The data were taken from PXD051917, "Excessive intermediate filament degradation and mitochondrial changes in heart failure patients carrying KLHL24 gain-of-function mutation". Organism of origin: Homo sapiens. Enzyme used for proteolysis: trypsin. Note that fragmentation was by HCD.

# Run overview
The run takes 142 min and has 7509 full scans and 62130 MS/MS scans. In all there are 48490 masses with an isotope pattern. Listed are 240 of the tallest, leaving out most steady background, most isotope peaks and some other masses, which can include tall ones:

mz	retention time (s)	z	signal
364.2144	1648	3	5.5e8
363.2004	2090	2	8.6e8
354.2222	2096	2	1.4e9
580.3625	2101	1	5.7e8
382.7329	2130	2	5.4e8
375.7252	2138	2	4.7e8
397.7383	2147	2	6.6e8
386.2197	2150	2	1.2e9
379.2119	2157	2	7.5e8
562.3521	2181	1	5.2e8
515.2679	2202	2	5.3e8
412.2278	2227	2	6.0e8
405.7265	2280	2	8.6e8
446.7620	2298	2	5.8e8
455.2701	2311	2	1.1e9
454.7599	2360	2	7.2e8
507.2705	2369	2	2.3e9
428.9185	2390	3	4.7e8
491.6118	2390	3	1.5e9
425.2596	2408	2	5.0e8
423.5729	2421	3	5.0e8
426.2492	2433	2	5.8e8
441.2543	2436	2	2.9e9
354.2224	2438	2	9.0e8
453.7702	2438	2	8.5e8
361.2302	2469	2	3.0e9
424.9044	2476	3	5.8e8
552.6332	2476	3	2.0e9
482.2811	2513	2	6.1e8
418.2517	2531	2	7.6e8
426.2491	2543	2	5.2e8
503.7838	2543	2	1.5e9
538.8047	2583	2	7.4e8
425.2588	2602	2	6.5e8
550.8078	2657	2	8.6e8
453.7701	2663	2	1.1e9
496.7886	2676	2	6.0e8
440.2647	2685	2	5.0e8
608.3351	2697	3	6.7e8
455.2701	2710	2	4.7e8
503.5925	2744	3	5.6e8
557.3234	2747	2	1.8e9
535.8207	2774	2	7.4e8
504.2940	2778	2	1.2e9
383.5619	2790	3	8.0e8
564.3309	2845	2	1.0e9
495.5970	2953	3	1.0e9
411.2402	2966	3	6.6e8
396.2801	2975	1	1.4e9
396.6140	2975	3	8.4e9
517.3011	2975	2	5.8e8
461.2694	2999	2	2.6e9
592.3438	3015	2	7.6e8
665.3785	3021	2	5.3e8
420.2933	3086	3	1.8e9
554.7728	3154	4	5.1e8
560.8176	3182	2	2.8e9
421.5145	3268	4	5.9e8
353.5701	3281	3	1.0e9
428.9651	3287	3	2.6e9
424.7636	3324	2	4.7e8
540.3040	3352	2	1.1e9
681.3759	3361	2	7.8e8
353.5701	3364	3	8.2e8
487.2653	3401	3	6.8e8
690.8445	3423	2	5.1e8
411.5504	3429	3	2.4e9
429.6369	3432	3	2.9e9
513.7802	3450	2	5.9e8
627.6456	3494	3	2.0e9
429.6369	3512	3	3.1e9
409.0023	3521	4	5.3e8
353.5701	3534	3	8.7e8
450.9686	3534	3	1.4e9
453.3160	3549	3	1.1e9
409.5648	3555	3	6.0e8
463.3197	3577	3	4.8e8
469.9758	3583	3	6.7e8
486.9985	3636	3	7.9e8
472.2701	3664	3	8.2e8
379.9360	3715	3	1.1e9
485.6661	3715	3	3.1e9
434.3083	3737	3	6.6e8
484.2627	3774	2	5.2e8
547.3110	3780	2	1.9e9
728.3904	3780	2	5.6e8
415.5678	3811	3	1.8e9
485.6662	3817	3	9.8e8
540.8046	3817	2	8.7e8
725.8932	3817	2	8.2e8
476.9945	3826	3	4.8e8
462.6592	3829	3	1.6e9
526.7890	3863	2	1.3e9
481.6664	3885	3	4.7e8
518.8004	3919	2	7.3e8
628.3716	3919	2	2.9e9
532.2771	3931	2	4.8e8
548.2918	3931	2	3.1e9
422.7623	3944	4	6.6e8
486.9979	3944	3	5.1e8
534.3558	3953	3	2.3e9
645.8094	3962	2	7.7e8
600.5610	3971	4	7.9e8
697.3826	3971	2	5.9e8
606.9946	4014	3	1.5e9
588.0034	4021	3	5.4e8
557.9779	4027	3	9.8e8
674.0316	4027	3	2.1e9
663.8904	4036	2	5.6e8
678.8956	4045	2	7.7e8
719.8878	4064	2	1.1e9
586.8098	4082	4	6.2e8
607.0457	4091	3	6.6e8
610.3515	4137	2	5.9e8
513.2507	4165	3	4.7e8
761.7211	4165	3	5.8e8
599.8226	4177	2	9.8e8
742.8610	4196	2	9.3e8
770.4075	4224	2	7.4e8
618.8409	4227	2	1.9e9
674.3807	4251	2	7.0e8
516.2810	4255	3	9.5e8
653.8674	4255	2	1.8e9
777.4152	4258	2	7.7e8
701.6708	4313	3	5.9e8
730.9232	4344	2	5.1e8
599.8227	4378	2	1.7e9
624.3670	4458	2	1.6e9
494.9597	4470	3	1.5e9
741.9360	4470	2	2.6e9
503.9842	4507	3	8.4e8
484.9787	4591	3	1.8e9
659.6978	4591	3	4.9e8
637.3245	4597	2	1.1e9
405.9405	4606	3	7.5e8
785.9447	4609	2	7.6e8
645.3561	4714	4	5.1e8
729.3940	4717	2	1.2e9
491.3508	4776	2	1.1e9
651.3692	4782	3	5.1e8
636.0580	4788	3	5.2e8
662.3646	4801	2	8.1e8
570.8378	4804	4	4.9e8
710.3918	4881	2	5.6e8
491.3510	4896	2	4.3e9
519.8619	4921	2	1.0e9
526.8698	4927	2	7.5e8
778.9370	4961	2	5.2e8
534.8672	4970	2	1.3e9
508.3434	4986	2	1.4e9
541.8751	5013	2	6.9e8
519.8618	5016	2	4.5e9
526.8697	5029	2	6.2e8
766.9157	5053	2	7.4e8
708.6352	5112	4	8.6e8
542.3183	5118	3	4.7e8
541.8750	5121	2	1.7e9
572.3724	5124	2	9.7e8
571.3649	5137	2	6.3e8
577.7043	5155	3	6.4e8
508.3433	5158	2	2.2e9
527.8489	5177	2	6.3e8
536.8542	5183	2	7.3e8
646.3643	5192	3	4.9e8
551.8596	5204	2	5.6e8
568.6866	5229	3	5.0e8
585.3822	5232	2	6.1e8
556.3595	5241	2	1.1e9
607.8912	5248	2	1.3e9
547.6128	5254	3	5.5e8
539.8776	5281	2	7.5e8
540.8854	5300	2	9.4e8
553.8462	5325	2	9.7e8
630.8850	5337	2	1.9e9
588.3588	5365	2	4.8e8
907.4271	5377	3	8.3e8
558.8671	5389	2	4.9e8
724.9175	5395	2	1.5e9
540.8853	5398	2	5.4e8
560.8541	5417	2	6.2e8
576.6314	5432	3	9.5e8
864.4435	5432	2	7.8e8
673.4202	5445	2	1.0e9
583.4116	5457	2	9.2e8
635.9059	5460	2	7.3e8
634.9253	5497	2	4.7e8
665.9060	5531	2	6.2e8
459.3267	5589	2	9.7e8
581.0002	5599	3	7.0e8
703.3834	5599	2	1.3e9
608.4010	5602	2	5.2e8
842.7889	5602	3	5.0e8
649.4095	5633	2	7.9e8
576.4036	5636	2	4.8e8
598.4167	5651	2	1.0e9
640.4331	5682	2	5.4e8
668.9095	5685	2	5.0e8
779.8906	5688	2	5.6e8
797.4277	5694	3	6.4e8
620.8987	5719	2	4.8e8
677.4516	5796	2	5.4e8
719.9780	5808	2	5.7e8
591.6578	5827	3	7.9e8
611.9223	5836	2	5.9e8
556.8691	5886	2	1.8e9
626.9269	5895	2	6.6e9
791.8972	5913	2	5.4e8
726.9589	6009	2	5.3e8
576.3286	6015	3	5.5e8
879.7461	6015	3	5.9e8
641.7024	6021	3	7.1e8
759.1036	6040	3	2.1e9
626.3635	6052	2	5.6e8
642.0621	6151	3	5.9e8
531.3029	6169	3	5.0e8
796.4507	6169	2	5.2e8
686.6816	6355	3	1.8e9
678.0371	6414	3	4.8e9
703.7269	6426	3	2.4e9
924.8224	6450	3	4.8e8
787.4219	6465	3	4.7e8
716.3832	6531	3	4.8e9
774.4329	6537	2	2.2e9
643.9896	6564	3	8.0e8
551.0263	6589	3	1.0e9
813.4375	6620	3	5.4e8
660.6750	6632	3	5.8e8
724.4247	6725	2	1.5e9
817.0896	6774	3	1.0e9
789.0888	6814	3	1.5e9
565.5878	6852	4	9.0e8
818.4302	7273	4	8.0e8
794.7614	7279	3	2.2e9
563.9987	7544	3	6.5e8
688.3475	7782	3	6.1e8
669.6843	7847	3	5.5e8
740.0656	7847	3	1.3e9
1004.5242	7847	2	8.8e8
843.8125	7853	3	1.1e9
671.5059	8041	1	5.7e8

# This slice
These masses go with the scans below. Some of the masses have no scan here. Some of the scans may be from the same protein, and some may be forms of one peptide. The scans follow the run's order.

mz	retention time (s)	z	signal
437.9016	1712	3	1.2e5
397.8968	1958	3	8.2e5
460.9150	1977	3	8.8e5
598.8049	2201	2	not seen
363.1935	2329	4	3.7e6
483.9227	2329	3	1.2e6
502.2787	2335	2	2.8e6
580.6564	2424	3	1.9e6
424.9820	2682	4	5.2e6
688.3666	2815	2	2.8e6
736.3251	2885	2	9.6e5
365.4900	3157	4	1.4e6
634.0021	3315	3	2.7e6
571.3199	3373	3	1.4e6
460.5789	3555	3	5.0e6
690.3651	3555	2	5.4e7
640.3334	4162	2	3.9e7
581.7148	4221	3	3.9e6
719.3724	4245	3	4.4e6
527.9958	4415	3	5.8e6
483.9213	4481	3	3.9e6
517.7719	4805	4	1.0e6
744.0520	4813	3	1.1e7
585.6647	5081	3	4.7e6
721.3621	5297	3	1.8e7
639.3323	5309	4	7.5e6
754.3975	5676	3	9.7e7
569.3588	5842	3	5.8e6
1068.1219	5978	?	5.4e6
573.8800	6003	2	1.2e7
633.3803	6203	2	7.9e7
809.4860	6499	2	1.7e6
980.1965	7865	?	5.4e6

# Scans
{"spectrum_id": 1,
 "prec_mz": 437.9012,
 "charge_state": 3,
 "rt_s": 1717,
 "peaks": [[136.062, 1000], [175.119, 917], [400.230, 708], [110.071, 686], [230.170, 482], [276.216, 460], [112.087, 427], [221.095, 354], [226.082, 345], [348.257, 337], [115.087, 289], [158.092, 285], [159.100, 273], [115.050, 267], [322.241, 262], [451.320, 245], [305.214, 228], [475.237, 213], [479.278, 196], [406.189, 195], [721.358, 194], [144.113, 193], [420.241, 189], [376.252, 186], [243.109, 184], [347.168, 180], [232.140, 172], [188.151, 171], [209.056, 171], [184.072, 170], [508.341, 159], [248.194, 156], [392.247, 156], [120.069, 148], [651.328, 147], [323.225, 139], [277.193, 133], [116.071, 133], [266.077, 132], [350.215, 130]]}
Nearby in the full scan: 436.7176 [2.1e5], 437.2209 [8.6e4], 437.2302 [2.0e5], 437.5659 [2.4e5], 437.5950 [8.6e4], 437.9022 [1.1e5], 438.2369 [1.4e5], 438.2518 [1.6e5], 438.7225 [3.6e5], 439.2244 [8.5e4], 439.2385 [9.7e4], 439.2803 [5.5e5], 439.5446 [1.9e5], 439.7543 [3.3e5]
Assignments: no assignments
Assignment: no peptide assigned

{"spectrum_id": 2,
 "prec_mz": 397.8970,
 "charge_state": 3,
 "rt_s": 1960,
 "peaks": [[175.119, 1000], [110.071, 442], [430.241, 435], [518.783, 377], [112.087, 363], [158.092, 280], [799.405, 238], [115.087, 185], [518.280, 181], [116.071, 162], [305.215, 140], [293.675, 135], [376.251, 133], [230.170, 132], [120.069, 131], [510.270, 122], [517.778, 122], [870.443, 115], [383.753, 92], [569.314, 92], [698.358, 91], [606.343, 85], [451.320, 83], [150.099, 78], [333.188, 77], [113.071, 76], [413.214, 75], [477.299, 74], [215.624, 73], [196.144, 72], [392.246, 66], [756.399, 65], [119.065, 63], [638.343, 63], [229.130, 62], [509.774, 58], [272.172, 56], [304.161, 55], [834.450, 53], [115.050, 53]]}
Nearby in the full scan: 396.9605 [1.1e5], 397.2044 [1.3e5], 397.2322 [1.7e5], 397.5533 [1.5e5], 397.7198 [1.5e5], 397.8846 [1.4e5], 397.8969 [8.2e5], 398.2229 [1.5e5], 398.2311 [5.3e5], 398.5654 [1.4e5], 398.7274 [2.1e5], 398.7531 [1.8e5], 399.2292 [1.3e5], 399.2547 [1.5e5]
Assignments: {"y1 +R": 175.119, "y3 +SA": 333.188, "y4 +P": 430.241, "y4++": 215.624, "y5++ +R": 293.675, "b1 +(+304.21)-A": 376.251, "b2 +T": 477.299, "b3 +E": 606.343, "y1-NH3": 158.092, "y2-NH3": 229.130, "y4-NH3": 413.214, "y5-NH3": 569.314, "y6-NH3": 698.358, "y7-NH3": 799.405, "Imm-R-NH3": 112.087, "cleaved tag": 305.215}
Assignment: (+304.21)-ATERPSAR - very high

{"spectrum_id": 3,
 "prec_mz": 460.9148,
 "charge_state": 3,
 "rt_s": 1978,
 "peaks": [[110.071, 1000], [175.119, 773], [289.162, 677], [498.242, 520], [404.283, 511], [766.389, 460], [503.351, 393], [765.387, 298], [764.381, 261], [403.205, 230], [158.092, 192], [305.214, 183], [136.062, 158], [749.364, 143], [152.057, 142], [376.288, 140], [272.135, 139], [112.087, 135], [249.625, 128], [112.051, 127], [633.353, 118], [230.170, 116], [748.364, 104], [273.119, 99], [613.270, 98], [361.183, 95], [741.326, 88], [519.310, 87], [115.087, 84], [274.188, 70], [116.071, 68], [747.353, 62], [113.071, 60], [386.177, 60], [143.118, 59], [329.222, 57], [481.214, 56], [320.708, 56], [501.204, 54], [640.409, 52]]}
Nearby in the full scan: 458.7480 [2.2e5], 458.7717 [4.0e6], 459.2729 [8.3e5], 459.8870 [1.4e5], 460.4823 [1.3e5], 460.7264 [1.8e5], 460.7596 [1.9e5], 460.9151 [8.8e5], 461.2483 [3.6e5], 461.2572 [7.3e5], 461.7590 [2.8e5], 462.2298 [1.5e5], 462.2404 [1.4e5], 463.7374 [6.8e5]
Assignments: {"y1 +R": 175.119, "y3 +GE": 361.183, "y4 +H": 498.242, "y4++": 249.625, "y5 +N(+0.98)": 613.270, "y6 +Q": 741.326, "b1 +(+304.21)-V": 404.283, "b2 +V": 503.351, "b3 +H": 640.409, "b3++": 320.708, "y1-NH3": 158.092, "y4-NH3": 481.214, "a1": 376.288, "Imm-H": 110.071, "Imm-R-NH3": 112.087, "cleaved tag": 305.214}
Assignment: (+304.21)-VVHQN(+0.98)HGER - very high

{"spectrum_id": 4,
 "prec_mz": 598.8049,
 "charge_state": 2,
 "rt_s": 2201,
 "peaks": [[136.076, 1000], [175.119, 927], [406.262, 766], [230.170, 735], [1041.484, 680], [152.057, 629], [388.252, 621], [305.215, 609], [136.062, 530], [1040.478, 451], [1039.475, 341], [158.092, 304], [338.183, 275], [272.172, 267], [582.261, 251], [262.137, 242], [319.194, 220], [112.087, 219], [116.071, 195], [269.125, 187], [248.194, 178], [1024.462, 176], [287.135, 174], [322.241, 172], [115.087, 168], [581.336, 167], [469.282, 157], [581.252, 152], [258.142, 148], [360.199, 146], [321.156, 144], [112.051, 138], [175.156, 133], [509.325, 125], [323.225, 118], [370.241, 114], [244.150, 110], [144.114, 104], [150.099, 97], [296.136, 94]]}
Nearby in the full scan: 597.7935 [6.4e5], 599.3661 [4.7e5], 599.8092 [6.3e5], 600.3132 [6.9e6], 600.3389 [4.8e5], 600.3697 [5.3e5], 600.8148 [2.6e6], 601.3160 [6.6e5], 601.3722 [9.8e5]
Assignments: {"y1 +R": 175.119, "y3 +QG": 360.199, "y1-NH3": 158.092, "Imm-R-NH3": 112.087, "cleaved tag": 305.215}
Assignment: (+304.21)-QSGMEQGR - high

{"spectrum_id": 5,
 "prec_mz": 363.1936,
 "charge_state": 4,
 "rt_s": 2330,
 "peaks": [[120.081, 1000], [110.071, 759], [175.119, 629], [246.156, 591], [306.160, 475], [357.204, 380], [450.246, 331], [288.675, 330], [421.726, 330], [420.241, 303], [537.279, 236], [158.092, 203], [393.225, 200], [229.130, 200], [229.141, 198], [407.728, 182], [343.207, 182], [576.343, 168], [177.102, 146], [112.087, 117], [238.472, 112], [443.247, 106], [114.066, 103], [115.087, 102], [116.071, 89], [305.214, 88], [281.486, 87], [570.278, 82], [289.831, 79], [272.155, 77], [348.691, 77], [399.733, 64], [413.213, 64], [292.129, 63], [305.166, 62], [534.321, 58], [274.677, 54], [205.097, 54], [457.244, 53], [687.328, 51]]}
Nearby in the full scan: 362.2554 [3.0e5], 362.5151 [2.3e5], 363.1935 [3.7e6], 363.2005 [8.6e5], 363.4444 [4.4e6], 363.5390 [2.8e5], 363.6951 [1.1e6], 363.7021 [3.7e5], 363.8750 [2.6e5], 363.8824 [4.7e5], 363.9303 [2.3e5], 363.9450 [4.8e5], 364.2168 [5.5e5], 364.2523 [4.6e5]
Assignments: {"y1 +R": 175.119, "y2 +A": 246.156, "y3 +F": 393.225, "y4 +G": 450.246, "y5 +S": 537.279, "b1 +(+304.21)-D": 420.241, "b2 +R": 576.343, "b2++": 288.675, "b3++ +H": 357.204, "b3+++": 238.472, "b4++ +E": 421.726, "b4+++": 281.486, "b5++ +A": 457.244, "b5+++": 305.166, "y1-NH3": 158.092, "y2-NH3": 229.130, "b3-NH3++": 348.691, "b4-NH3++": 413.213, "int(GF-CO)": 177.102, "int(GF)": 205.097, "int(SGF)": 292.129, "Imm-H": 110.071, "Imm-R-NH3": 112.087, "Imm-F": 120.081, "cleaved tag": 305.214}
Assignment: (+304.21)-DRHEASGFAR - very high

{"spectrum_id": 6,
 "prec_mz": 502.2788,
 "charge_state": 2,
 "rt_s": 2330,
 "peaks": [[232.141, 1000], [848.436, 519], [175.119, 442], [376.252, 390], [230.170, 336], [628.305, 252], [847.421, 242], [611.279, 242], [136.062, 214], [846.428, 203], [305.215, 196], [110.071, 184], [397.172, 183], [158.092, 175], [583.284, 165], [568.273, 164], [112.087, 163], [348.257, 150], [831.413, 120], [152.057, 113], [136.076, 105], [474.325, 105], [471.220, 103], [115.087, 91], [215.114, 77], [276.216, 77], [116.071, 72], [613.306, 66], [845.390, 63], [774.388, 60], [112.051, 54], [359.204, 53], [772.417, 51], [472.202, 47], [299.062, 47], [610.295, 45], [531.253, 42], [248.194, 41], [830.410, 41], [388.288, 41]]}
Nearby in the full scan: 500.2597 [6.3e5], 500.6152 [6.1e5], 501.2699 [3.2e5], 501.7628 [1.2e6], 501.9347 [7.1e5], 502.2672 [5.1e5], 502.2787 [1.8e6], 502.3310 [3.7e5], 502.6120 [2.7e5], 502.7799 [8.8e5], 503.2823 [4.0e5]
Assignments: {"y1 +R": 175.119, "y2 +G": 232.141, "y5 +PSD": 531.253, "y6 +P": 628.305, "b1 +(+304.21)-A": 376.252, "b5": 772.417, "y1-NH3": 158.092, "y2-NH3": 215.114, "y6-H2O": 610.295, "y6-NH3": 611.279, "a1": 348.257, "int(PPSD)": 397.172, "Imm-R-NH3": 112.087, "cleaved tag": 305.215}
Assignment: (+304.21)-APPSDGR - high

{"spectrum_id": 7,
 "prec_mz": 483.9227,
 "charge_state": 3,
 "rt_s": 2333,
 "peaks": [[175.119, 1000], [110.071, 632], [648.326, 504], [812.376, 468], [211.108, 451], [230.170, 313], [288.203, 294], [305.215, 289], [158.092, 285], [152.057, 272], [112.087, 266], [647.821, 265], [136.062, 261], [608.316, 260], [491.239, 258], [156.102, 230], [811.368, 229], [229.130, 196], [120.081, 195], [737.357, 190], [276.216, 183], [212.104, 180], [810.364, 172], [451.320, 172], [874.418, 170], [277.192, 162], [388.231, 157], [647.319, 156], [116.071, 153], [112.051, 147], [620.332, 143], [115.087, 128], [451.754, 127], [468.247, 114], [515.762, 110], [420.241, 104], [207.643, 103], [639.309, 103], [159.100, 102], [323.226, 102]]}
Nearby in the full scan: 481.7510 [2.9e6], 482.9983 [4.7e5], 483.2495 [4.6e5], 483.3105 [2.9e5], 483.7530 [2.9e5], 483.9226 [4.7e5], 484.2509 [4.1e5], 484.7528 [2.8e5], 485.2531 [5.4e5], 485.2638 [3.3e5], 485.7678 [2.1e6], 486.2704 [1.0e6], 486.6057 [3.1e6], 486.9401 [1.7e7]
Assignments: {"y1 +R": 175.119, "y6": 608.316, "y7 +E": 737.357, "y8 +H": 874.418, "y9++ +R": 515.762, "b1 +(+304.21)-D": 420.241, "y1-NH3": 158.092, "y2-NH3": 229.130, "Imm-H": 110.071, "Imm-R-NH3": 112.087, "Imm-F": 120.081, "cleaved tag": 305.215}
Assignment: (+304.21)-DRHEASGFAR - very high

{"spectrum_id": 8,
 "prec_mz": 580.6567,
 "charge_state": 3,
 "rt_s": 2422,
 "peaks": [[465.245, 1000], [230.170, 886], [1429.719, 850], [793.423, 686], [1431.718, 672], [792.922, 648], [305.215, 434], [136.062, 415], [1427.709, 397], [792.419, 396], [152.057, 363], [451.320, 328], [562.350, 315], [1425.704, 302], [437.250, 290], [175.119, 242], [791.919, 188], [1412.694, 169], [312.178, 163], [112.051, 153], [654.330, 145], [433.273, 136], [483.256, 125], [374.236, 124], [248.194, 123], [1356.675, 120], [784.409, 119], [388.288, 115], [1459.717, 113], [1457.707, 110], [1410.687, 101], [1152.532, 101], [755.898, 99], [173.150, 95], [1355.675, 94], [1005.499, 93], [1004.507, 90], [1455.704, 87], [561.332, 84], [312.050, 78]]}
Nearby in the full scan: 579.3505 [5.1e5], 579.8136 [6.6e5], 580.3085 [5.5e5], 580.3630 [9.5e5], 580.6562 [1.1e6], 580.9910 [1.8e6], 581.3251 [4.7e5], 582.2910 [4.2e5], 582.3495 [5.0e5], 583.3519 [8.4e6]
Assignments: {"y1 +K(+304.21)": 451.320, "b1 +(+304.21)-Q": 433.273, "b2 +Q": 561.332, "y2-H2O": 562.350, "cleaved tag": 305.215}
Assignment: (+304.21)-QQQGREEEK(+304.21) - high

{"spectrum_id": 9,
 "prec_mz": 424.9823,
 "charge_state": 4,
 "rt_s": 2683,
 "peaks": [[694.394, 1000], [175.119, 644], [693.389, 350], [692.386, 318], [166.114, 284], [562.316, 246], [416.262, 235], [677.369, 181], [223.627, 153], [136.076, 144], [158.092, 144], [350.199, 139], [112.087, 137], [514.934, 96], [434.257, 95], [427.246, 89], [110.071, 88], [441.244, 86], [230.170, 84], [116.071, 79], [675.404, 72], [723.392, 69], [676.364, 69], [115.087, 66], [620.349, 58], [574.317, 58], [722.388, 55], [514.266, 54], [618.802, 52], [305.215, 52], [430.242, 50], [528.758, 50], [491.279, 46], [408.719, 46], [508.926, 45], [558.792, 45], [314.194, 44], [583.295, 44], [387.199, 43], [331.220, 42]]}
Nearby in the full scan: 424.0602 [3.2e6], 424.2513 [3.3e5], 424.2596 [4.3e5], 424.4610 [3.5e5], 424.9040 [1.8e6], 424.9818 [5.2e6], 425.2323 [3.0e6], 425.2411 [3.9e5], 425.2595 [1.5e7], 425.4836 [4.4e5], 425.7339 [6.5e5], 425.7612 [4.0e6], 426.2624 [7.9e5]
Assignments: {"y1 +R": 175.119, "y2 +R": 331.220, "y2++": 166.114, "y3++ +D": 223.627, "y6++ +IQE": 408.719, "y9++ +YQE": 618.802, "b4++": 441.244, "y1-NH3": 158.092, "y2-NH3": 314.194, "y8-NH3++": 528.758, "Imm-R-NH3": 112.087, "Imm-Y": 136.076, "cleaved tag": 305.215}
Assignment: (+304.21)-RYQEIQEDRR - very high

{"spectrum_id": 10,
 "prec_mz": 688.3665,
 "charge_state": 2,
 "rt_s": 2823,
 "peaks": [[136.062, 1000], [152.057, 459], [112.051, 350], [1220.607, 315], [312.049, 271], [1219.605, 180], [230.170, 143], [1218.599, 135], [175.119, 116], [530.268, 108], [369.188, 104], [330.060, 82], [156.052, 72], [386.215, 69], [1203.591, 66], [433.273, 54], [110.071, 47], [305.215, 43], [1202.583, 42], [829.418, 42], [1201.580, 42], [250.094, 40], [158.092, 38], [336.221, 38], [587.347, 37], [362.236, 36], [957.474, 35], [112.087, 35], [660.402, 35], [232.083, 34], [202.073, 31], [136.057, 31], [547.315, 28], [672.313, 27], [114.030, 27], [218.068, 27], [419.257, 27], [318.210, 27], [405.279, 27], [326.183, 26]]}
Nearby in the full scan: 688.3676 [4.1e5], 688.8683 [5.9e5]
Assignments: {"y1 +R": 175.119, "y4 +PGG": 386.215, "y6 +GS": 530.268, "y9 +GIE": 829.418, "y10 +Q": 957.474, "b1 +(+304.21)-N": 419.257, "b2 +Q": 547.315, "y1-NH3": 158.092, "y4-NH3": 369.188, "Imm-R-NH3": 112.087, "cleaved tag": 305.215}
Assignment: (+304.21)-NQGIEGSPGGR - high

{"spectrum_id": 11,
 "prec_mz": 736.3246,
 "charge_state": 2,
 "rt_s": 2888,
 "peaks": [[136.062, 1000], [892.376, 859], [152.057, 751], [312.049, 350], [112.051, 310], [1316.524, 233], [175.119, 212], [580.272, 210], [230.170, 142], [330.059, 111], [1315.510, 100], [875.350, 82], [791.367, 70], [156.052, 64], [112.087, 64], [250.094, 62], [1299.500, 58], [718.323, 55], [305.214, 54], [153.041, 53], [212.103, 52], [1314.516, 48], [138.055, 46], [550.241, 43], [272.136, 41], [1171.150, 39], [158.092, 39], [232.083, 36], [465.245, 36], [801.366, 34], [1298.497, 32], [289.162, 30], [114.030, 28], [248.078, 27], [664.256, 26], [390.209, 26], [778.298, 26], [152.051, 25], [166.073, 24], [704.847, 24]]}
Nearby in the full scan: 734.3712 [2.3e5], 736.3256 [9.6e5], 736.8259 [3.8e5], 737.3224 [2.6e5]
Assignments: {"y1 +R": 175.119, "y2 +N": 289.162, "y3 +T": 390.209, "y4 +C(+57.02)": 550.241, "y7 +PNM": 892.376, "b1 +(+304.21)-C(+57.02)": 465.245, "b2 +D": 580.272, "b4 +PN": 791.367, "y1-NH3": 158.092, "y2-NH3": 272.136, "y5-NH3": 664.256, "y6-NH3": 778.298, "y7-NH3": 875.350, "Imm-R-NH3": 112.087, "cleaved tag": 305.214}
Assignment: (+304.21)-C(+57.02)DPNMC(+57.02)TNR - very high

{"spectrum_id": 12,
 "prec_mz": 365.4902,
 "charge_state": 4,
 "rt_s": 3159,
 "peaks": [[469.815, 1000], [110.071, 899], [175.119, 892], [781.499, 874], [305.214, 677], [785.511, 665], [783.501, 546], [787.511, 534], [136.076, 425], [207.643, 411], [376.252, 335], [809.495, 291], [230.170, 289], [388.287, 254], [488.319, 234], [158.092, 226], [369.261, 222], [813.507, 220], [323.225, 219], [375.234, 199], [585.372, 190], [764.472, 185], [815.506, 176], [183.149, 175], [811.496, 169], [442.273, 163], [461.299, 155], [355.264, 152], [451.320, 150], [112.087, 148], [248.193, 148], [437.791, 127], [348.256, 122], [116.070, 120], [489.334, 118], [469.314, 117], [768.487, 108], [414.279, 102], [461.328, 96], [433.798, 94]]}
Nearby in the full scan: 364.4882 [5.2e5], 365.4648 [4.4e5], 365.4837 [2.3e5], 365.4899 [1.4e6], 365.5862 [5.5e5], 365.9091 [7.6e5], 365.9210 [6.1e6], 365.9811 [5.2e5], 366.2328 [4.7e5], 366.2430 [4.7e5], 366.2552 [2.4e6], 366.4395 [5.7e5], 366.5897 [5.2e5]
Assignments: {"y1 +R": 175.119, "y3 +VT": 375.234, "y4 +L": 488.319, "y5 +P": 585.372, "b1++ +(+304.21)-K(+304.21)": 369.261, "b2++ +H": 437.791, "y1-NH3": 158.092, "Imm-H": 110.071, "Imm-R-NH3": 112.087, "cleaved tag": 305.214}
Assignment: (+304.21)-K(+304.21)HPLVTR - very high

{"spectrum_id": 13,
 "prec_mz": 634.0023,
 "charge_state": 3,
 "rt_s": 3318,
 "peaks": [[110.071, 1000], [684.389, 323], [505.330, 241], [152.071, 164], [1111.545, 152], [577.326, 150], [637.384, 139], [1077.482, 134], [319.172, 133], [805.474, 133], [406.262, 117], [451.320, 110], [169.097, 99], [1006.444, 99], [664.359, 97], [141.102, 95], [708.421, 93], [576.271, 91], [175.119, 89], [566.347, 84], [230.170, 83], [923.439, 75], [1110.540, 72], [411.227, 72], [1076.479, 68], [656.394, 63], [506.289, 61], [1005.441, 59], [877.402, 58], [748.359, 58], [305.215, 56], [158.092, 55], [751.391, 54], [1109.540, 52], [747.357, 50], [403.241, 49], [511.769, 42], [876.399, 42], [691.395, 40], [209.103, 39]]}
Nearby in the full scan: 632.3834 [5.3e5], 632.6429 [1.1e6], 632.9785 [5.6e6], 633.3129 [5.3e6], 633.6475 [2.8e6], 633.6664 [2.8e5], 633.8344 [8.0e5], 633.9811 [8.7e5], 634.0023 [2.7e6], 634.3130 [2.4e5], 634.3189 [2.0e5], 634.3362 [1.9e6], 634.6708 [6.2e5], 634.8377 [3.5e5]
Assignments: {"y1 +K(+304.21)": 451.320, "y2 +D": 566.347, "y3 +A": 637.384, "y4 +A": 708.421, "y5 +P": 805.474, "y5++": 403.241, "b3 +(+304.21)-GSG": 506.289, "b4 +A": 577.326, "b5 +S": 664.359, "b6 +S": 751.391, "b8 +GD": 923.439, "y4-NH3": 691.395, "cleaved tag": 305.215}
Assignment: (+304.21)-GSGASSGDTAPAADK(+304.21) - very high

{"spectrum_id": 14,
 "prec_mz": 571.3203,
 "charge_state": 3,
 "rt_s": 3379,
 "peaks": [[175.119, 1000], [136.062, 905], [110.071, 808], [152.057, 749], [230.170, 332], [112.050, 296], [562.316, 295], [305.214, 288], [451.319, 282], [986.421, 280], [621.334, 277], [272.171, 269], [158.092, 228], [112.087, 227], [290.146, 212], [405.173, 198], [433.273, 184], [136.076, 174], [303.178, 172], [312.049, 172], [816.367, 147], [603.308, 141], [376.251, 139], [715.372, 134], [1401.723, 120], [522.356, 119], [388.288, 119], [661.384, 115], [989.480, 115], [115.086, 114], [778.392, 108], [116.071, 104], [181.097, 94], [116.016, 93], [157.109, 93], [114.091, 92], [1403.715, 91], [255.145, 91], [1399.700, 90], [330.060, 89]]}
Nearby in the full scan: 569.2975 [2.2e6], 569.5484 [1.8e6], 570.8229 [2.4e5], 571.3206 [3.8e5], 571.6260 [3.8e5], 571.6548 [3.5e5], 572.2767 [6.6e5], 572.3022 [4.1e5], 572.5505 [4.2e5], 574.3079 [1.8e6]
Assignments: {"y1 +R": 175.119, "y2 +D": 290.146, "y5 +AEL": 603.308, "b1 +(+304.21)-Q": 433.273, "b2 +E": 562.316, "y1-H2O": 157.109, "y1-NH3": 158.092, "Imm-R-NH3": 112.087, "cleaved tag": 305.214}
Assignment: (+304.21)-QEK(+304.21)DAELDR - high

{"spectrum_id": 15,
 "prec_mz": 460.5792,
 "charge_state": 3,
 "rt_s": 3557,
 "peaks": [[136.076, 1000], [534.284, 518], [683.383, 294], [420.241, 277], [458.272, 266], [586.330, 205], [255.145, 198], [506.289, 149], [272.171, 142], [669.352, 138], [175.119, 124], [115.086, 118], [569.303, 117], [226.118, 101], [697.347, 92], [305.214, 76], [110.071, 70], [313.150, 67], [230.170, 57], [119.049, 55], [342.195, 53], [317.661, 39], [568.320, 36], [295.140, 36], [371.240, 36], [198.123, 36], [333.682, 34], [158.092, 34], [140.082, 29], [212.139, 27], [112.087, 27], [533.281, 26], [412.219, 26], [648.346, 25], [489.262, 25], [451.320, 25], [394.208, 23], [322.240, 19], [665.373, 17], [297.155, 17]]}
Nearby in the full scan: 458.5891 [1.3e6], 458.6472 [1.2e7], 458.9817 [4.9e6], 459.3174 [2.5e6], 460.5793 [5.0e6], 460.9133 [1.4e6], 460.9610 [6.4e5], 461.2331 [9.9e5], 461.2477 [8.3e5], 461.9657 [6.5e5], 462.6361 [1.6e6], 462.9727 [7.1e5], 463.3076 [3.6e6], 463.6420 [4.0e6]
Assignments: {"y1 +R": 175.119, "y2 +P": 272.171, "y3 +V": 371.240, "y4 +S": 458.272, "y5 +Q": 586.330, "y6 +P": 683.383, "y6++": 342.195, "b1 +(+304.21)-D": 420.241, "b2 +N": 534.284, "b3 +Y": 697.347, "y1-NH3": 158.092, "y2-NH3": 255.145, "y5-H2O": 568.320, "y5-NH3": 569.303, "y6-H2O": 665.373, "y6-NH3++": 333.682, "a2": 506.289, "a3": 669.352, "int(PQ-CO)": 198.123, "int(PQ)": 226.118, "int(PQS-H2O)": 295.140, "int(PQS)": 313.150, "int(PQSV)": 412.219, "Imm-R-NH3": 112.087, "Imm-Y": 136.076, "cleaved tag": 305.214}
Assignment: (+304.21)-DNYPQSVPR - very high

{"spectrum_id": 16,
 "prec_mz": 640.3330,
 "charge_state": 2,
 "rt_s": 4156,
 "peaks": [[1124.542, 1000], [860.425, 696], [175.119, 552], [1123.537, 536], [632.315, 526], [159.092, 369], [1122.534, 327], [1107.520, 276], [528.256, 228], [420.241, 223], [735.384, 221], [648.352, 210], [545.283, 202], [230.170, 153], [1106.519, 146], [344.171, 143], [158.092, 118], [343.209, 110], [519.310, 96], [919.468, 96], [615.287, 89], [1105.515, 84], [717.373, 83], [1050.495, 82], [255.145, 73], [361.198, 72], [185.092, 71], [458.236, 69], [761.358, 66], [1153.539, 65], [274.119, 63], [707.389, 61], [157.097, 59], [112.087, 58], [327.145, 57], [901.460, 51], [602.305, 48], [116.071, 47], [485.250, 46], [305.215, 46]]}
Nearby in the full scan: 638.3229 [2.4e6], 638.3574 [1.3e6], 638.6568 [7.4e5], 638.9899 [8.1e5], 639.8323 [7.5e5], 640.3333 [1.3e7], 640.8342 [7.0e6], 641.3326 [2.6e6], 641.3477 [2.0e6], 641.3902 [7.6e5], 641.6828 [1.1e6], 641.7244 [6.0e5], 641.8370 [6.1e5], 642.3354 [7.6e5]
Assignments: {"y1 +R": 175.119, "y2 +W": 361.198, "y4 +PS": 545.283, "y5 +S": 632.315, "y6 +E": 761.358, "y7 +V": 860.425, "b1 +(+304.21)-D": 420.241, "b2 +V": 519.310, "b3 +E": 648.352, "b4 +S": 735.384, "b6 +PS": 919.468, "y1-NH3": 158.092, "y2-NH3": 344.171, "y4-NH3": 528.256, "y5-NH3": 615.287, "b4-H2O": 717.373, "b6-H2O": 901.460, "a4": 707.389, "int(SP-CO)": 157.097, "int(SP)": 185.092, "int(SW)": 274.119, "Imm-R-NH3": 112.087, "Imm-W": 159.092, "cleaved tag": 305.215}
Assignment: (+304.21)-DVESPSWR - very high

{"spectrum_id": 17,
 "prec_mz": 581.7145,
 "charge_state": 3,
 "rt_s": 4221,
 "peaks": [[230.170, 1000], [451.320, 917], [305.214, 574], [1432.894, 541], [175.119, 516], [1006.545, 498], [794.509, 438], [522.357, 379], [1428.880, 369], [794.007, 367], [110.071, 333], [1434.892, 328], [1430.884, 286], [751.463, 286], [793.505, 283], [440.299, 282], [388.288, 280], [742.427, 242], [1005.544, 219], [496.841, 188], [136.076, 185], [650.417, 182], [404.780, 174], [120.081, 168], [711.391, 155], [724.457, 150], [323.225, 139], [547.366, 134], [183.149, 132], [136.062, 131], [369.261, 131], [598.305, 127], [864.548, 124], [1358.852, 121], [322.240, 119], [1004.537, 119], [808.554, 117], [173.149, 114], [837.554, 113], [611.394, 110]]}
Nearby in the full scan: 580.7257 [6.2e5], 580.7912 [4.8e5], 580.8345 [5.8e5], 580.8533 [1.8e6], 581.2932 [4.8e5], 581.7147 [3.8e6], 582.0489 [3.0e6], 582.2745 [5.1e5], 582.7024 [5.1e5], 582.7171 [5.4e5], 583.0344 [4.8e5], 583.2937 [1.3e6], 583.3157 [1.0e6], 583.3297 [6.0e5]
Assignments: {"y1 +K(+304.21)": 451.320, "y2 +A": 522.357, "y3 +Q": 650.417, "y4 +T": 751.463, "y5 +L": 864.548, "b1++ +(+304.21)-K(+304.21)": 369.261, "b2 +A": 808.554, "b2++": 404.780, "b3++ +A": 440.299, "b4++ +L": 496.841, "b5++ +T": 547.366, "b6++ +Q": 611.394, "cleaved tag": 305.214}
Assignment: (+304.21)-K(+304.21)AALTQAK(+304.21) - very high

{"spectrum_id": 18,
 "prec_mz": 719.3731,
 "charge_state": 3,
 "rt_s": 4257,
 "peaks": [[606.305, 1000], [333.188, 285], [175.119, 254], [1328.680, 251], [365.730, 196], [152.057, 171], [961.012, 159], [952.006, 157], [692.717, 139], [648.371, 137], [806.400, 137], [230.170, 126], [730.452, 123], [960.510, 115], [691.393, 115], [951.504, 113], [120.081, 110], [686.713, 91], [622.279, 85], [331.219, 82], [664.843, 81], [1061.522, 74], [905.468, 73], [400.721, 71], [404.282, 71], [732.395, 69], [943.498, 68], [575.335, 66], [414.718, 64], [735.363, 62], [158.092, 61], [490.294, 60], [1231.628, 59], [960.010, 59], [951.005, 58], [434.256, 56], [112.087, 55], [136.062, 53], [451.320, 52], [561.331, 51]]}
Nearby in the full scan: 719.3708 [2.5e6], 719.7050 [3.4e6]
Assignments: {"y1 +R": 175.119, "y3 +SA": 333.188, "y6 +SSD": 622.279, "y7 +I": 735.363, "y8 +A": 806.400, "y9 +V": 905.468, "y12 +PTQ": 1231.628, "y13 +P": 1328.680, "y13++": 664.843, "b1 +(+304.21)-V": 404.282, "b3++ +TR": 331.219, "b4++ +S(+79.97)": 414.718, "y1-NH3": 158.092, "b4-H3PO4": 730.452, "b4-H3PO4++": 365.730, "precursor-H3PO4+++": 686.713, "Imm-R-NH3": 112.087}
Assignment: (+304.21)-VTRS(+79.97)PPTQVAISSDSAR - very high

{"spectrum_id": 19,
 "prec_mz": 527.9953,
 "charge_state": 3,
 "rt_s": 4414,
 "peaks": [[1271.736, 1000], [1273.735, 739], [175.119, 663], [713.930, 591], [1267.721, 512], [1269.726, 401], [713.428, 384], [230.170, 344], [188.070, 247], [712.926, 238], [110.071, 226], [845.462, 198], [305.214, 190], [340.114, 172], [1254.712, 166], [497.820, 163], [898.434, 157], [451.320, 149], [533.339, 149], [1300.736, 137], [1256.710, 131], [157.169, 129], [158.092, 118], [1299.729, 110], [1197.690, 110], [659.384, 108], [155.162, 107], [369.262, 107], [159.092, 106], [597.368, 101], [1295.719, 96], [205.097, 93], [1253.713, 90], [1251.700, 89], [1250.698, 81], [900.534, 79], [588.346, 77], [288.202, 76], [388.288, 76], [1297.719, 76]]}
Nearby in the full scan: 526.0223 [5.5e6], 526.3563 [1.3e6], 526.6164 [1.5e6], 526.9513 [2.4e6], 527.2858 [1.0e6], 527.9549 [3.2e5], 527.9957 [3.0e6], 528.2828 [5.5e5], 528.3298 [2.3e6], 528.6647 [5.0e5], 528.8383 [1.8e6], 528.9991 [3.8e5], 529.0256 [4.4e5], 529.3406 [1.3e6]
Assignments: {"y1 +R": 175.119, "y2 +I": 288.202, "y5 +AQT": 588.346, "y6 +A": 659.384, "y7 +W": 845.462, "b1++ +(+304.21)-K(+304.21)": 369.262, "b3++ +WA": 497.820, "b4++ +A": 533.339, "b5++ +Q": 597.368, "y1-NH3": 158.092, "Imm-W": 159.092, "cleaved tag": 305.214}
Assignment: (+304.21)-K(+304.21)WAAQTIR - very high

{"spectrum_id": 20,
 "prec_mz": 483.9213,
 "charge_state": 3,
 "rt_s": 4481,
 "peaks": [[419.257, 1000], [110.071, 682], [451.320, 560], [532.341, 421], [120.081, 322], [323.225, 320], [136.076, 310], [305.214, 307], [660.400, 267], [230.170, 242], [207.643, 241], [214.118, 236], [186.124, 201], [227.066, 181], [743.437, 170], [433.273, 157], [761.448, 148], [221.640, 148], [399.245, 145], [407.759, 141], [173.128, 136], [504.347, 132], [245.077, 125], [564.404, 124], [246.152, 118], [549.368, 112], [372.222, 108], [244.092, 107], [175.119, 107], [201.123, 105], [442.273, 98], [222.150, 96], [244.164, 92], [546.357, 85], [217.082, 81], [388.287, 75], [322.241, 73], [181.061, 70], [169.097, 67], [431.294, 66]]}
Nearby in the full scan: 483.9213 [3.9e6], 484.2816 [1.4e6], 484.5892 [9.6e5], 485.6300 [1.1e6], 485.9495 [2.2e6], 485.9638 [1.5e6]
Assignments: {"b1 +(+304.21)-N": 419.257, "b2 +L": 532.341, "b3 +Q": 660.400, "b4 +T": 761.448, "y2-H2O": 244.092, "y2-NH3": 245.077, "b4-H2O": 743.437, "a2": 504.347, "cleaved tag": 305.214}
Assignment: (+304.21)-NLQTVNVDEN - high

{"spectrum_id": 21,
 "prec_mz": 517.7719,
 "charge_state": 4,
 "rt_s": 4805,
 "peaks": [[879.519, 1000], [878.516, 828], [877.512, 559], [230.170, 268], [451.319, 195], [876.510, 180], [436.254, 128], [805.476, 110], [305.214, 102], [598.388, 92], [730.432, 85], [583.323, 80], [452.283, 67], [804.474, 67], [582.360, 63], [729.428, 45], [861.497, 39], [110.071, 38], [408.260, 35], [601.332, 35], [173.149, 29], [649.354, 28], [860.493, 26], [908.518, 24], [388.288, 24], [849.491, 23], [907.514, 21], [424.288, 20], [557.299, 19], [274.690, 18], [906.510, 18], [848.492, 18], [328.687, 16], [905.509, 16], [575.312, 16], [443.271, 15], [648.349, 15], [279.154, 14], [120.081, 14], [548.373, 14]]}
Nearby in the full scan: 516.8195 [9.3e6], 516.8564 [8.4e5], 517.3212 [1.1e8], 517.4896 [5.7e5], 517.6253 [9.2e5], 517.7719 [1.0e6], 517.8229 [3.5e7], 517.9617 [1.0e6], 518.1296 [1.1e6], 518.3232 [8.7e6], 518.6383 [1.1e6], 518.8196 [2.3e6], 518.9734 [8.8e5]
Assignments: {"y1 +K(+304.21)": 451.319, "y2 +P": 548.373, "y2++": 274.690, "b2 +(+304.21)-DH": 557.299, "b2++": 279.154, "b3++ +V": 328.687, "Imm-H": 110.071, "Imm-F": 120.081, "cleaved tag": 305.214}
Assignment: (+304.21)-DHVFLC(+57.02)EGEEPK(+304.21) - high

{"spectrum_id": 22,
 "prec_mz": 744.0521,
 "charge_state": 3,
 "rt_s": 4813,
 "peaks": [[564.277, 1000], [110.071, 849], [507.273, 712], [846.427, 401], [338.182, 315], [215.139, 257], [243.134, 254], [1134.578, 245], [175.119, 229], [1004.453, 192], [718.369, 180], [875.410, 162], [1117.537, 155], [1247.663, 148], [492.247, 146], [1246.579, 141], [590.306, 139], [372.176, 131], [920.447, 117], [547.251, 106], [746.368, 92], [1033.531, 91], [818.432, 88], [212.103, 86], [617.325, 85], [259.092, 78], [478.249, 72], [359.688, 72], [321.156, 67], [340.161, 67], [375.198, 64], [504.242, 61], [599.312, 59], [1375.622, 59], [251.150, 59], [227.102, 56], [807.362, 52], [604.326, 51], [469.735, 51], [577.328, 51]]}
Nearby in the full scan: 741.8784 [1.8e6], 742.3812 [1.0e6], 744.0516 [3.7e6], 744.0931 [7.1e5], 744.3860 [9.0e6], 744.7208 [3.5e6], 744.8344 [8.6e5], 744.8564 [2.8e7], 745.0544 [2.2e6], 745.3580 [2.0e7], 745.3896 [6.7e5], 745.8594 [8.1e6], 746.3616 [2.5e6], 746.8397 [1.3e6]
Assignments: {"y1 +R": 175.119, "y2 +Y": 338.182, "y4 +PE": 564.277, "y6 +QD": 807.362, "y7 +I": 920.447, "y8 +I": 1033.531, "y9 +T": 1134.578, "y10 +L": 1247.663, "b2 +(+304.21)-SD": 507.273, "b3 +P": 604.326, "b4 +N": 718.369, "b5 +Q": 846.427, "b6++ +H": 492.247, "b8++ +LT": 599.312, "y2-NH3": 321.156, "y4-NH3": 547.251, "b8-H2O++": 590.306, "a5": 818.432, "int(PN)": 212.103, "int(LT)": 215.139, "int(PE)": 227.102, "int(HL)": 251.150, "int(PNQ)": 340.161, "Imm-H": 110.071}
Assignment: (+304.21)-SDPNQHLTIIQDPEYR - very high

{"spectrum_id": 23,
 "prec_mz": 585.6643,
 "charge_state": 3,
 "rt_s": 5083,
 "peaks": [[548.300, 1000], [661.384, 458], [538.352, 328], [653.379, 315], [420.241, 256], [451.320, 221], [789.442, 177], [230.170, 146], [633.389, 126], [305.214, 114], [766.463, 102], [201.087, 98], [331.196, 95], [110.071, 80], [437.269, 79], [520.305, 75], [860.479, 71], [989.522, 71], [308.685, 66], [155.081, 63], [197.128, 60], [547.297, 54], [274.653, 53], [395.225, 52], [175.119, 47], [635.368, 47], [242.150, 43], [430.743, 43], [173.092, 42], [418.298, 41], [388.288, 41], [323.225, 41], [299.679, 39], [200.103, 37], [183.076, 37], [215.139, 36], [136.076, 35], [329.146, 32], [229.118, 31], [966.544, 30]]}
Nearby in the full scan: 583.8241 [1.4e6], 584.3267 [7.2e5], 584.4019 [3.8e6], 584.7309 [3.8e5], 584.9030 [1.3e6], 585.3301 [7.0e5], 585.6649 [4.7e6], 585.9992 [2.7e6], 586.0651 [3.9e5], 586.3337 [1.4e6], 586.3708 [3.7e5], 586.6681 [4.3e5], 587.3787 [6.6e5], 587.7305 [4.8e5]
Assignments: {"y1 +K(+304.21)": 451.320, "y2 +S": 538.352, "y3 +D": 653.379, "y4 +L": 766.463, "y6 +AE": 966.544, "b1 +(+304.21)-D": 420.241, "b2 +Q": 548.300, "b3 +I": 661.384, "b4 +Q": 789.442, "b5 +A": 860.479, "b6 +E": 989.522, "y3-H2O": 635.368, "a2": 520.305, "a3": 633.389, "int(AE-CO)": 173.092, "int(AE-H2O)": 183.076, "int(QA)": 200.103, "int(AE)": 201.087, "int(LD)": 229.118, "int(QI)": 242.150, "int(QAE)": 329.146, "cleaved tag": 305.214}
Assignment: (+304.21)-DQIQAELDSK(+304.21) - very high

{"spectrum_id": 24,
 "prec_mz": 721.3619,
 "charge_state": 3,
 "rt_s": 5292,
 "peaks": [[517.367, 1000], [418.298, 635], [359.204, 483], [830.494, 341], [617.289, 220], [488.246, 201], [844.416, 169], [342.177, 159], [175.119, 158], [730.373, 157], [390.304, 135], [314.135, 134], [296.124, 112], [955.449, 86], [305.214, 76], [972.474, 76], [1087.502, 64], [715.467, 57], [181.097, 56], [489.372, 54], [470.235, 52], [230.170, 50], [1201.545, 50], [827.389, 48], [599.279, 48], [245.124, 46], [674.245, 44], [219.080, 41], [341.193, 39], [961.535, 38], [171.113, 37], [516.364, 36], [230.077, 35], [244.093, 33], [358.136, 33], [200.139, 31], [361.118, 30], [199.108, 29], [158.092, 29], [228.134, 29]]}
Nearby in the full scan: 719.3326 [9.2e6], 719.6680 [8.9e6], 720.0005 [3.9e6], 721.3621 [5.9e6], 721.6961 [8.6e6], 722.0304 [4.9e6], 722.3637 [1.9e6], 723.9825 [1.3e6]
Assignments: {"y1 +R": 175.119, "y3 +PS": 359.204, "y4 +E": 488.246, "y5 +E": 617.289, "y6 +L": 730.373, "y7 +N": 844.416, "y8 +Q": 972.474, "y9 +D": 1087.502, "y10 +N": 1201.545, "b1 +(+304.21)-I": 418.298, "b2 +V": 517.367, "b4 +PT": 715.467, "b5 +D": 830.494, "b6 +M": 961.535, "y1-NH3": 158.092, "y2-NH3": 245.124, "y3-H2O": 341.193, "y3-NH3": 342.177, "y4-H2O": 470.235, "y5-H2O": 599.279, "y7-NH3": 827.389, "y8-NH3": 955.449, "a1": 390.304, "a2": 489.372, "int(PT-CO)": 171.113, "int(PT-H2O)": 181.097, "int(PT)": 199.108, "int(NL-CO)": 200.139, "int(NL)": 228.134, "int(ND)": 230.077, "int(DQ)": 244.093, "int(PTD-H2O)": 296.124, "int(PTD)": 314.135, "int(NDQ)": 358.136, "int(DMN)": 361.118, "int(PTDMND)": 674.245, "cleaved tag": 305.214}
Assignment: (+304.21)-IVPTDMNDQNLEEPSR - very high

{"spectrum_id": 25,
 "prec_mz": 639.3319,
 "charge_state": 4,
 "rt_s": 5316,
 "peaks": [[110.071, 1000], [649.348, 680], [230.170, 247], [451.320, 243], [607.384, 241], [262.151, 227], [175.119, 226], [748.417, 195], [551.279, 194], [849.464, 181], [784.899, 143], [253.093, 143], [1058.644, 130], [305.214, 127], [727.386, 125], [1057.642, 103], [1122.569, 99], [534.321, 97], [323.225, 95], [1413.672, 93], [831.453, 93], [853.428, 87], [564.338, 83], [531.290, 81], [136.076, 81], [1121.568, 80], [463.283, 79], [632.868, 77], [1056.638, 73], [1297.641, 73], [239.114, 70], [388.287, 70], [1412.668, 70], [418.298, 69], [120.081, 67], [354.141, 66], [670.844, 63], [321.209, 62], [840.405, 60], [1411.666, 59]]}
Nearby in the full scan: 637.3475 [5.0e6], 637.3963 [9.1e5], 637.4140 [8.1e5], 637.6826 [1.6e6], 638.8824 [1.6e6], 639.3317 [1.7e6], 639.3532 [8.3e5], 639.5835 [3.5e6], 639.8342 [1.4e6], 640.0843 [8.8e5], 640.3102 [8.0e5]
Assignments: {"y1 +R": 175.119, "y2 +S": 262.151, "y8++": 670.844, "y9++ +L": 727.386, "y10++ +D": 784.899, "y11++ +H": 853.428, "b2 +(+304.21)-GT": 463.283, "b3 +A": 534.321, "b4 +D": 649.348, "b5 +V": 748.417, "b6 +T": 849.464, "b8++ +HD": 551.279, "b6-H2O": 831.453, "int(TH)": 239.114, "int(HD)": 253.093, "int(THD)": 354.141, "Imm-H": 110.071, "cleaved tag": 305.214}
Assignment: (+304.21)-GTADVTHDLQEMK(+304.21)EESR - very high

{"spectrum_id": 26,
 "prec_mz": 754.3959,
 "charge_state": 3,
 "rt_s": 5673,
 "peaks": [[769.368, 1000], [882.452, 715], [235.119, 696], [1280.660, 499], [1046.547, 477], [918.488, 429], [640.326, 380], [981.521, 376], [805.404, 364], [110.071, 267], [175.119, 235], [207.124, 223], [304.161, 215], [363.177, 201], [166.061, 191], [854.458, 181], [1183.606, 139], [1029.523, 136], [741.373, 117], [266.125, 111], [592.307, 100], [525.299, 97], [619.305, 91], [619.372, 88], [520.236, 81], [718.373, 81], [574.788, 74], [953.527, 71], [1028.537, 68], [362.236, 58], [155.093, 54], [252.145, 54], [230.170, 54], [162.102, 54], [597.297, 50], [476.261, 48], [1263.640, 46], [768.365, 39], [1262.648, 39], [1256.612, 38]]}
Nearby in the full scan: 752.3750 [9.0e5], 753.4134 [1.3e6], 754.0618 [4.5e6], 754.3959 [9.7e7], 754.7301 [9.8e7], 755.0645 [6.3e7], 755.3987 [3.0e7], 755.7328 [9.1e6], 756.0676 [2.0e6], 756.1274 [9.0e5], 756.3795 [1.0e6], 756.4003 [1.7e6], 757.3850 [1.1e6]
Assignments: {"y1 +R": 175.119, "y2 +E": 304.161, "y4 +SE": 520.236, "y5 +V": 619.305, "y6 +V": 718.373, "y7 +S": 805.404, "y8 +I": 918.488, "y9 +Q": 1046.547, "y10 +H": 1183.606, "y10++": 592.307, "y11 +P": 1280.660, "b1 +(+304.21)-G": 362.236, "b2 +Y": 525.299, "b3 +D": 640.326, "b4 +E": 769.368, "b5 +L": 882.452, "b6 +V": 981.521, "y9-H2O": 1028.537, "y9-NH3": 1029.523, "y11-H2O": 1262.648, "y11-NH3": 1263.640, "a4": 741.373, "a5": 854.458, "a6": 953.527, "int(PH-CO)": 207.124, "int(PH)": 235.119, "int(HQ)": 266.125, "int(PHQ)": 363.177, "int(PHQI)": 476.261, "Imm-H": 110.071}
Assignment: (+304.21)-GYDELVPHQISVVSEER - very high

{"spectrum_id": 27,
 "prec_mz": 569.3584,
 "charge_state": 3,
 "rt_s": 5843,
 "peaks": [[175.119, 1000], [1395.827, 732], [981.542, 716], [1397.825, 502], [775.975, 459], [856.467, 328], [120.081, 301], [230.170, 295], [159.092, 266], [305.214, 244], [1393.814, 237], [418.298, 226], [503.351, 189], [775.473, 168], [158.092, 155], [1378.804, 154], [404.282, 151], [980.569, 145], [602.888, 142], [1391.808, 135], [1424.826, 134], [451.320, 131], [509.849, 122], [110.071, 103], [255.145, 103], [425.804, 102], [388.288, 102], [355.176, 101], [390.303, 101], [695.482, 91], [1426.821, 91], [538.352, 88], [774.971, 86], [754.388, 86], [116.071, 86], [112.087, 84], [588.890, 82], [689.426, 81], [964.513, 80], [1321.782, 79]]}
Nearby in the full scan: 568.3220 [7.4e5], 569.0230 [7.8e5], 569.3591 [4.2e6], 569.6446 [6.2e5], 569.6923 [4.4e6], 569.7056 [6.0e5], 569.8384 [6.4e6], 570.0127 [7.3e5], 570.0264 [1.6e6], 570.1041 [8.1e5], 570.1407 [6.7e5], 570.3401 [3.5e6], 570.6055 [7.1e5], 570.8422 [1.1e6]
Assignments: {"y1 +R": 175.119, "y7": 856.467, "b1 +(+304.21)-L": 418.298, "b2++ +K(+304.21)": 425.804, "b4++ +PA": 509.849, "b5++ +W": 602.888, "y1-NH3": 158.092, "a1": 390.303, "int(PAW)": 355.176, "Imm-R-NH3": 112.087, "Imm-W": 159.092, "cleaved tag": 305.214}
Assignment: (+304.21)-LK(+304.21)PAWVLDR - very high

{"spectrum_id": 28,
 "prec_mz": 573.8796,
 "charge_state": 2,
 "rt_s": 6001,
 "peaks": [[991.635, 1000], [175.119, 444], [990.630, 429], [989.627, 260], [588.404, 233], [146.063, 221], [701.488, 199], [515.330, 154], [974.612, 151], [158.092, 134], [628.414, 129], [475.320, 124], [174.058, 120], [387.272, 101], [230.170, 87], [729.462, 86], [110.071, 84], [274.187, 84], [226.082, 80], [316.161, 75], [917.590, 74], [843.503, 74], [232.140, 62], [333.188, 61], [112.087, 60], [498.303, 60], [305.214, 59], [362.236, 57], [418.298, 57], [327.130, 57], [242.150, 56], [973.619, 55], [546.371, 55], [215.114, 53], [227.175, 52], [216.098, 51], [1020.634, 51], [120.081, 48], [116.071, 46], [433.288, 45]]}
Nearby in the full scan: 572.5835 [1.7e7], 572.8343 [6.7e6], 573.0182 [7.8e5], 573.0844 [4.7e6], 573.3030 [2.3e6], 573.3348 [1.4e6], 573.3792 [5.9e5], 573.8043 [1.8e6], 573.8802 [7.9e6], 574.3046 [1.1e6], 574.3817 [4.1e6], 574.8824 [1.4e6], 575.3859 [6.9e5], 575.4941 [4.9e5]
Assignments: {"y1 +R": 175.119, "y2 +G": 232.140, "y3 +T": 333.188, "b1 +(+304.21)-G": 362.236, "b2 +I": 475.320, "b3 +L": 588.404, "b4 +L": 701.488, "y1-NH3": 158.092, "y2-NH3": 215.114, "y3-NH3": 316.161, "Imm-R-NH3": 112.087, "cleaved tag": 305.214}
Assignment: (+304.21)-GILLITGR - very high

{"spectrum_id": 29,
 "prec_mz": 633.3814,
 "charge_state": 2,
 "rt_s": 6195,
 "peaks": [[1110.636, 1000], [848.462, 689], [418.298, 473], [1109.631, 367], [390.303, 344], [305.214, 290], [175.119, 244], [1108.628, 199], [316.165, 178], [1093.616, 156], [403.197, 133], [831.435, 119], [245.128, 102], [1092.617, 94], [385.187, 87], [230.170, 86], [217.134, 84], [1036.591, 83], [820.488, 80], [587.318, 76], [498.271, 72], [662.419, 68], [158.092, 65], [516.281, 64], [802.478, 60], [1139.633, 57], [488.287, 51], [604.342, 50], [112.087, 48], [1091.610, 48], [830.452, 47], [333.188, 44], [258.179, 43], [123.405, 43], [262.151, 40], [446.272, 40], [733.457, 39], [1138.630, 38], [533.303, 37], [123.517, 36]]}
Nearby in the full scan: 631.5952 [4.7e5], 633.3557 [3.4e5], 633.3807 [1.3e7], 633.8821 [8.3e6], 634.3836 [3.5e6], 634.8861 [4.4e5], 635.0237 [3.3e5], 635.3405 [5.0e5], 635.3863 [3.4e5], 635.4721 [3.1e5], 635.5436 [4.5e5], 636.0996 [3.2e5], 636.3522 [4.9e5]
Assignments: {"y1 +R": 175.119, "y2 +S": 262.151, "y3 +A": 333.188, "y4 +L": 446.272, "y5 +S": 533.303, "y6 +A": 604.342, "y8 +PF": 848.462, "b1 +(+304.21)-I": 418.298, "b3 +PF": 662.419, "b4 +A": 733.457, "b5 +S": 820.488, "y1-NH3": 158.092, "y3-NH3": 316.165, "y5-NH3": 516.281, "y6-NH3": 587.318, "y8-H2O": 830.452, "y8-NH3": 831.435, "b5-H2O": 802.478, "a1": 390.303, "int(PF-CO)": 217.134, "int(PF)": 245.128, "int(PFAS)": 403.197, "Imm-R-NH3": 112.087, "cleaved tag": 305.214}
Assignment: (+304.21)-IPFASLASR - very high

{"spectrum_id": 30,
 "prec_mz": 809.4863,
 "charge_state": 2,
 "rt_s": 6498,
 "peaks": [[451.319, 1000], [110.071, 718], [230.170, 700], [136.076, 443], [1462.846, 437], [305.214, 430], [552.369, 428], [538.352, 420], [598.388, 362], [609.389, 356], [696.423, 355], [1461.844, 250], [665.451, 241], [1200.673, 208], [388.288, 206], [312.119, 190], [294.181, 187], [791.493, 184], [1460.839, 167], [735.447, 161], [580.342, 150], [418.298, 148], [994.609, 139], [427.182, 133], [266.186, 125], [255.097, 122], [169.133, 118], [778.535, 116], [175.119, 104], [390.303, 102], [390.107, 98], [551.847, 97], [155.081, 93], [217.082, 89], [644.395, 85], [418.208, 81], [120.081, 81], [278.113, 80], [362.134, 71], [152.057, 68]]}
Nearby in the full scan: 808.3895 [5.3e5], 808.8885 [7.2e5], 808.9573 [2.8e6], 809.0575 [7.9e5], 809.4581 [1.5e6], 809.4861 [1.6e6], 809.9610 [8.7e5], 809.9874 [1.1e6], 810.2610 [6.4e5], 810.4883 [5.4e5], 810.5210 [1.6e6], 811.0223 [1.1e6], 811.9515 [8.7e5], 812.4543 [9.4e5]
Assignments: {"y1 +R": 175.119, "y11": 1200.673, "b1 +(+304.21)-I": 418.298, "y3-NH3": 418.208, "a1": 390.303, "Imm-Y": 136.076, "cleaved tag": 305.214}
Assignment: (+304.21)-IGPVLVSVNPYR - low

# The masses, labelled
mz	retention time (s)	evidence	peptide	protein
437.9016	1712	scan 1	not assigned	-
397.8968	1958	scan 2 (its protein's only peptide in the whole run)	(+304.21)-ATERPSAR	AJM1 (rests on one peptide)
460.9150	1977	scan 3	(+304.21)-VVHQN(+0.98)HGER	MYO1C
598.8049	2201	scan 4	(+304.21)-QSGMEQGR	CCDC9B
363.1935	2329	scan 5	(+304.21)-DRHEASGFAR	RBM17
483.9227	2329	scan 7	(+304.21)-DRHEASGFAR	RBM17
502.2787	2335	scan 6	(+304.21)-APPSDGR	KHNYN
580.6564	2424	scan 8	(+304.21)-QQQGREEEK(+304.21)	KHNYN
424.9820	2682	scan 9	(+304.21)-RYQEIQEDRR	CCDC9B
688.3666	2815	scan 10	(+304.21)-NQGIEGSPGGR	CCDC9B
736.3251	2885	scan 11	(+304.21)-C(+57.02)DPNMC(+57.02)TNR	SETDB1
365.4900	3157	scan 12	(+304.21)-K(+304.21)HPLVTR	AGL
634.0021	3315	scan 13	(+304.21)-GSGASSGDTAPAADK(+304.21)	ALG9
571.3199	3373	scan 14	(+304.21)-QEK(+304.21)DAELDR	CCDC9B
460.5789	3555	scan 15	(+304.21)-DNYPQSVPR	MYO1C
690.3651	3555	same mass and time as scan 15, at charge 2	(+304.21)-DNYPQSVPR	MYO1C
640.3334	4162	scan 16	(+304.21)-DVESPSWR	MYO1C
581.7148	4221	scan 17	(+304.21)-K(+304.21)AALTQAK(+304.21)	RBM17
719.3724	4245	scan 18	(+304.21)-VTRS(+79.97)PPTQVAISSDSAR	CCDC9B
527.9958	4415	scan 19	(+304.21)-K(+304.21)WAAQTIR	MYO1C
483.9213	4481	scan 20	(+304.21)-NLQTVNVDEN	RPL31
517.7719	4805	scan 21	(+304.21)-DHVFLC(+57.02)EGEEPK(+304.21)	JPT2
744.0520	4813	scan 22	(+304.21)-SDPNQHLTIIQDPEYR	AGL
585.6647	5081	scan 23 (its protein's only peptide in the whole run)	(+304.21)-DQIQAELDSK(+304.21)	SNX7 (rests on one peptide)
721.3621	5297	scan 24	(+304.21)-IVPTDMNDQNLEEPSR	ALG9
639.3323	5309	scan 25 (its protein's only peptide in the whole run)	(+304.21)-GTADVTHDLQEMK(+304.21)EESR	SLC2A1 (rests on one peptide)
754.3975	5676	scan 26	(+304.21)-GYDELVPHQISVVSEER	AGL
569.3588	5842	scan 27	(+304.21)-LK(+304.21)PAWVLDR	AGL
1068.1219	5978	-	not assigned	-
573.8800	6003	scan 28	(+304.21)-GILLITGR	AGL
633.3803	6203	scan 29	(+304.21)-IPFASLASR	AGL
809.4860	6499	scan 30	(+304.21)-IGPVLVSVNPYR (only a guess)	MYO1C, if the peptide is right
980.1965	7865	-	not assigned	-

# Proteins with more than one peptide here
- Scans 3, 15, 16 and 19: 4 peptides of Unconventional myosin-Ic (MYO1C, O00159). These scans cover residues 227-235, 405-412, 781-788 and 886-894 of its 1063 residues. Scan 30 may belong here too.
- Scans 4, 9, 10, 14 and 18: 5 peptides of Coiled-coil domain-containing protein 9B (CCDC9B, Q6ZUT6). These scans cover residues 60-68, 83-92, 187-214 and 372-379 of its 534 residues.
- Scans 5, 7 and 17: 2 peptides of Splicing factor 45 (RBM17, Q96I25). These scans cover residues 34-41 and 140-149 of its 401 residues.
- Scans 6 and 8: 2 peptides of Protein KHNYN (KHNYN, O15037). These scans cover residues 226-232 and 616-624 of its 678 residues.
- Scans 12, 22, 26, 27, 28 and 29: 6 peptides of Glycogen debranching enzyme (AGL, P35573). These scans cover residues 244-252, 327-342, 422-428, 659-675, 890-898 and 1109-1116 of its 1532 residues.
- Scans 13 and 24: 2 peptides of Alpha-1,2-mannosyltransferase ALG9 (ALG9, Q9H6U8). These scans cover residues 12-26 and 511-526 of its 611 residues.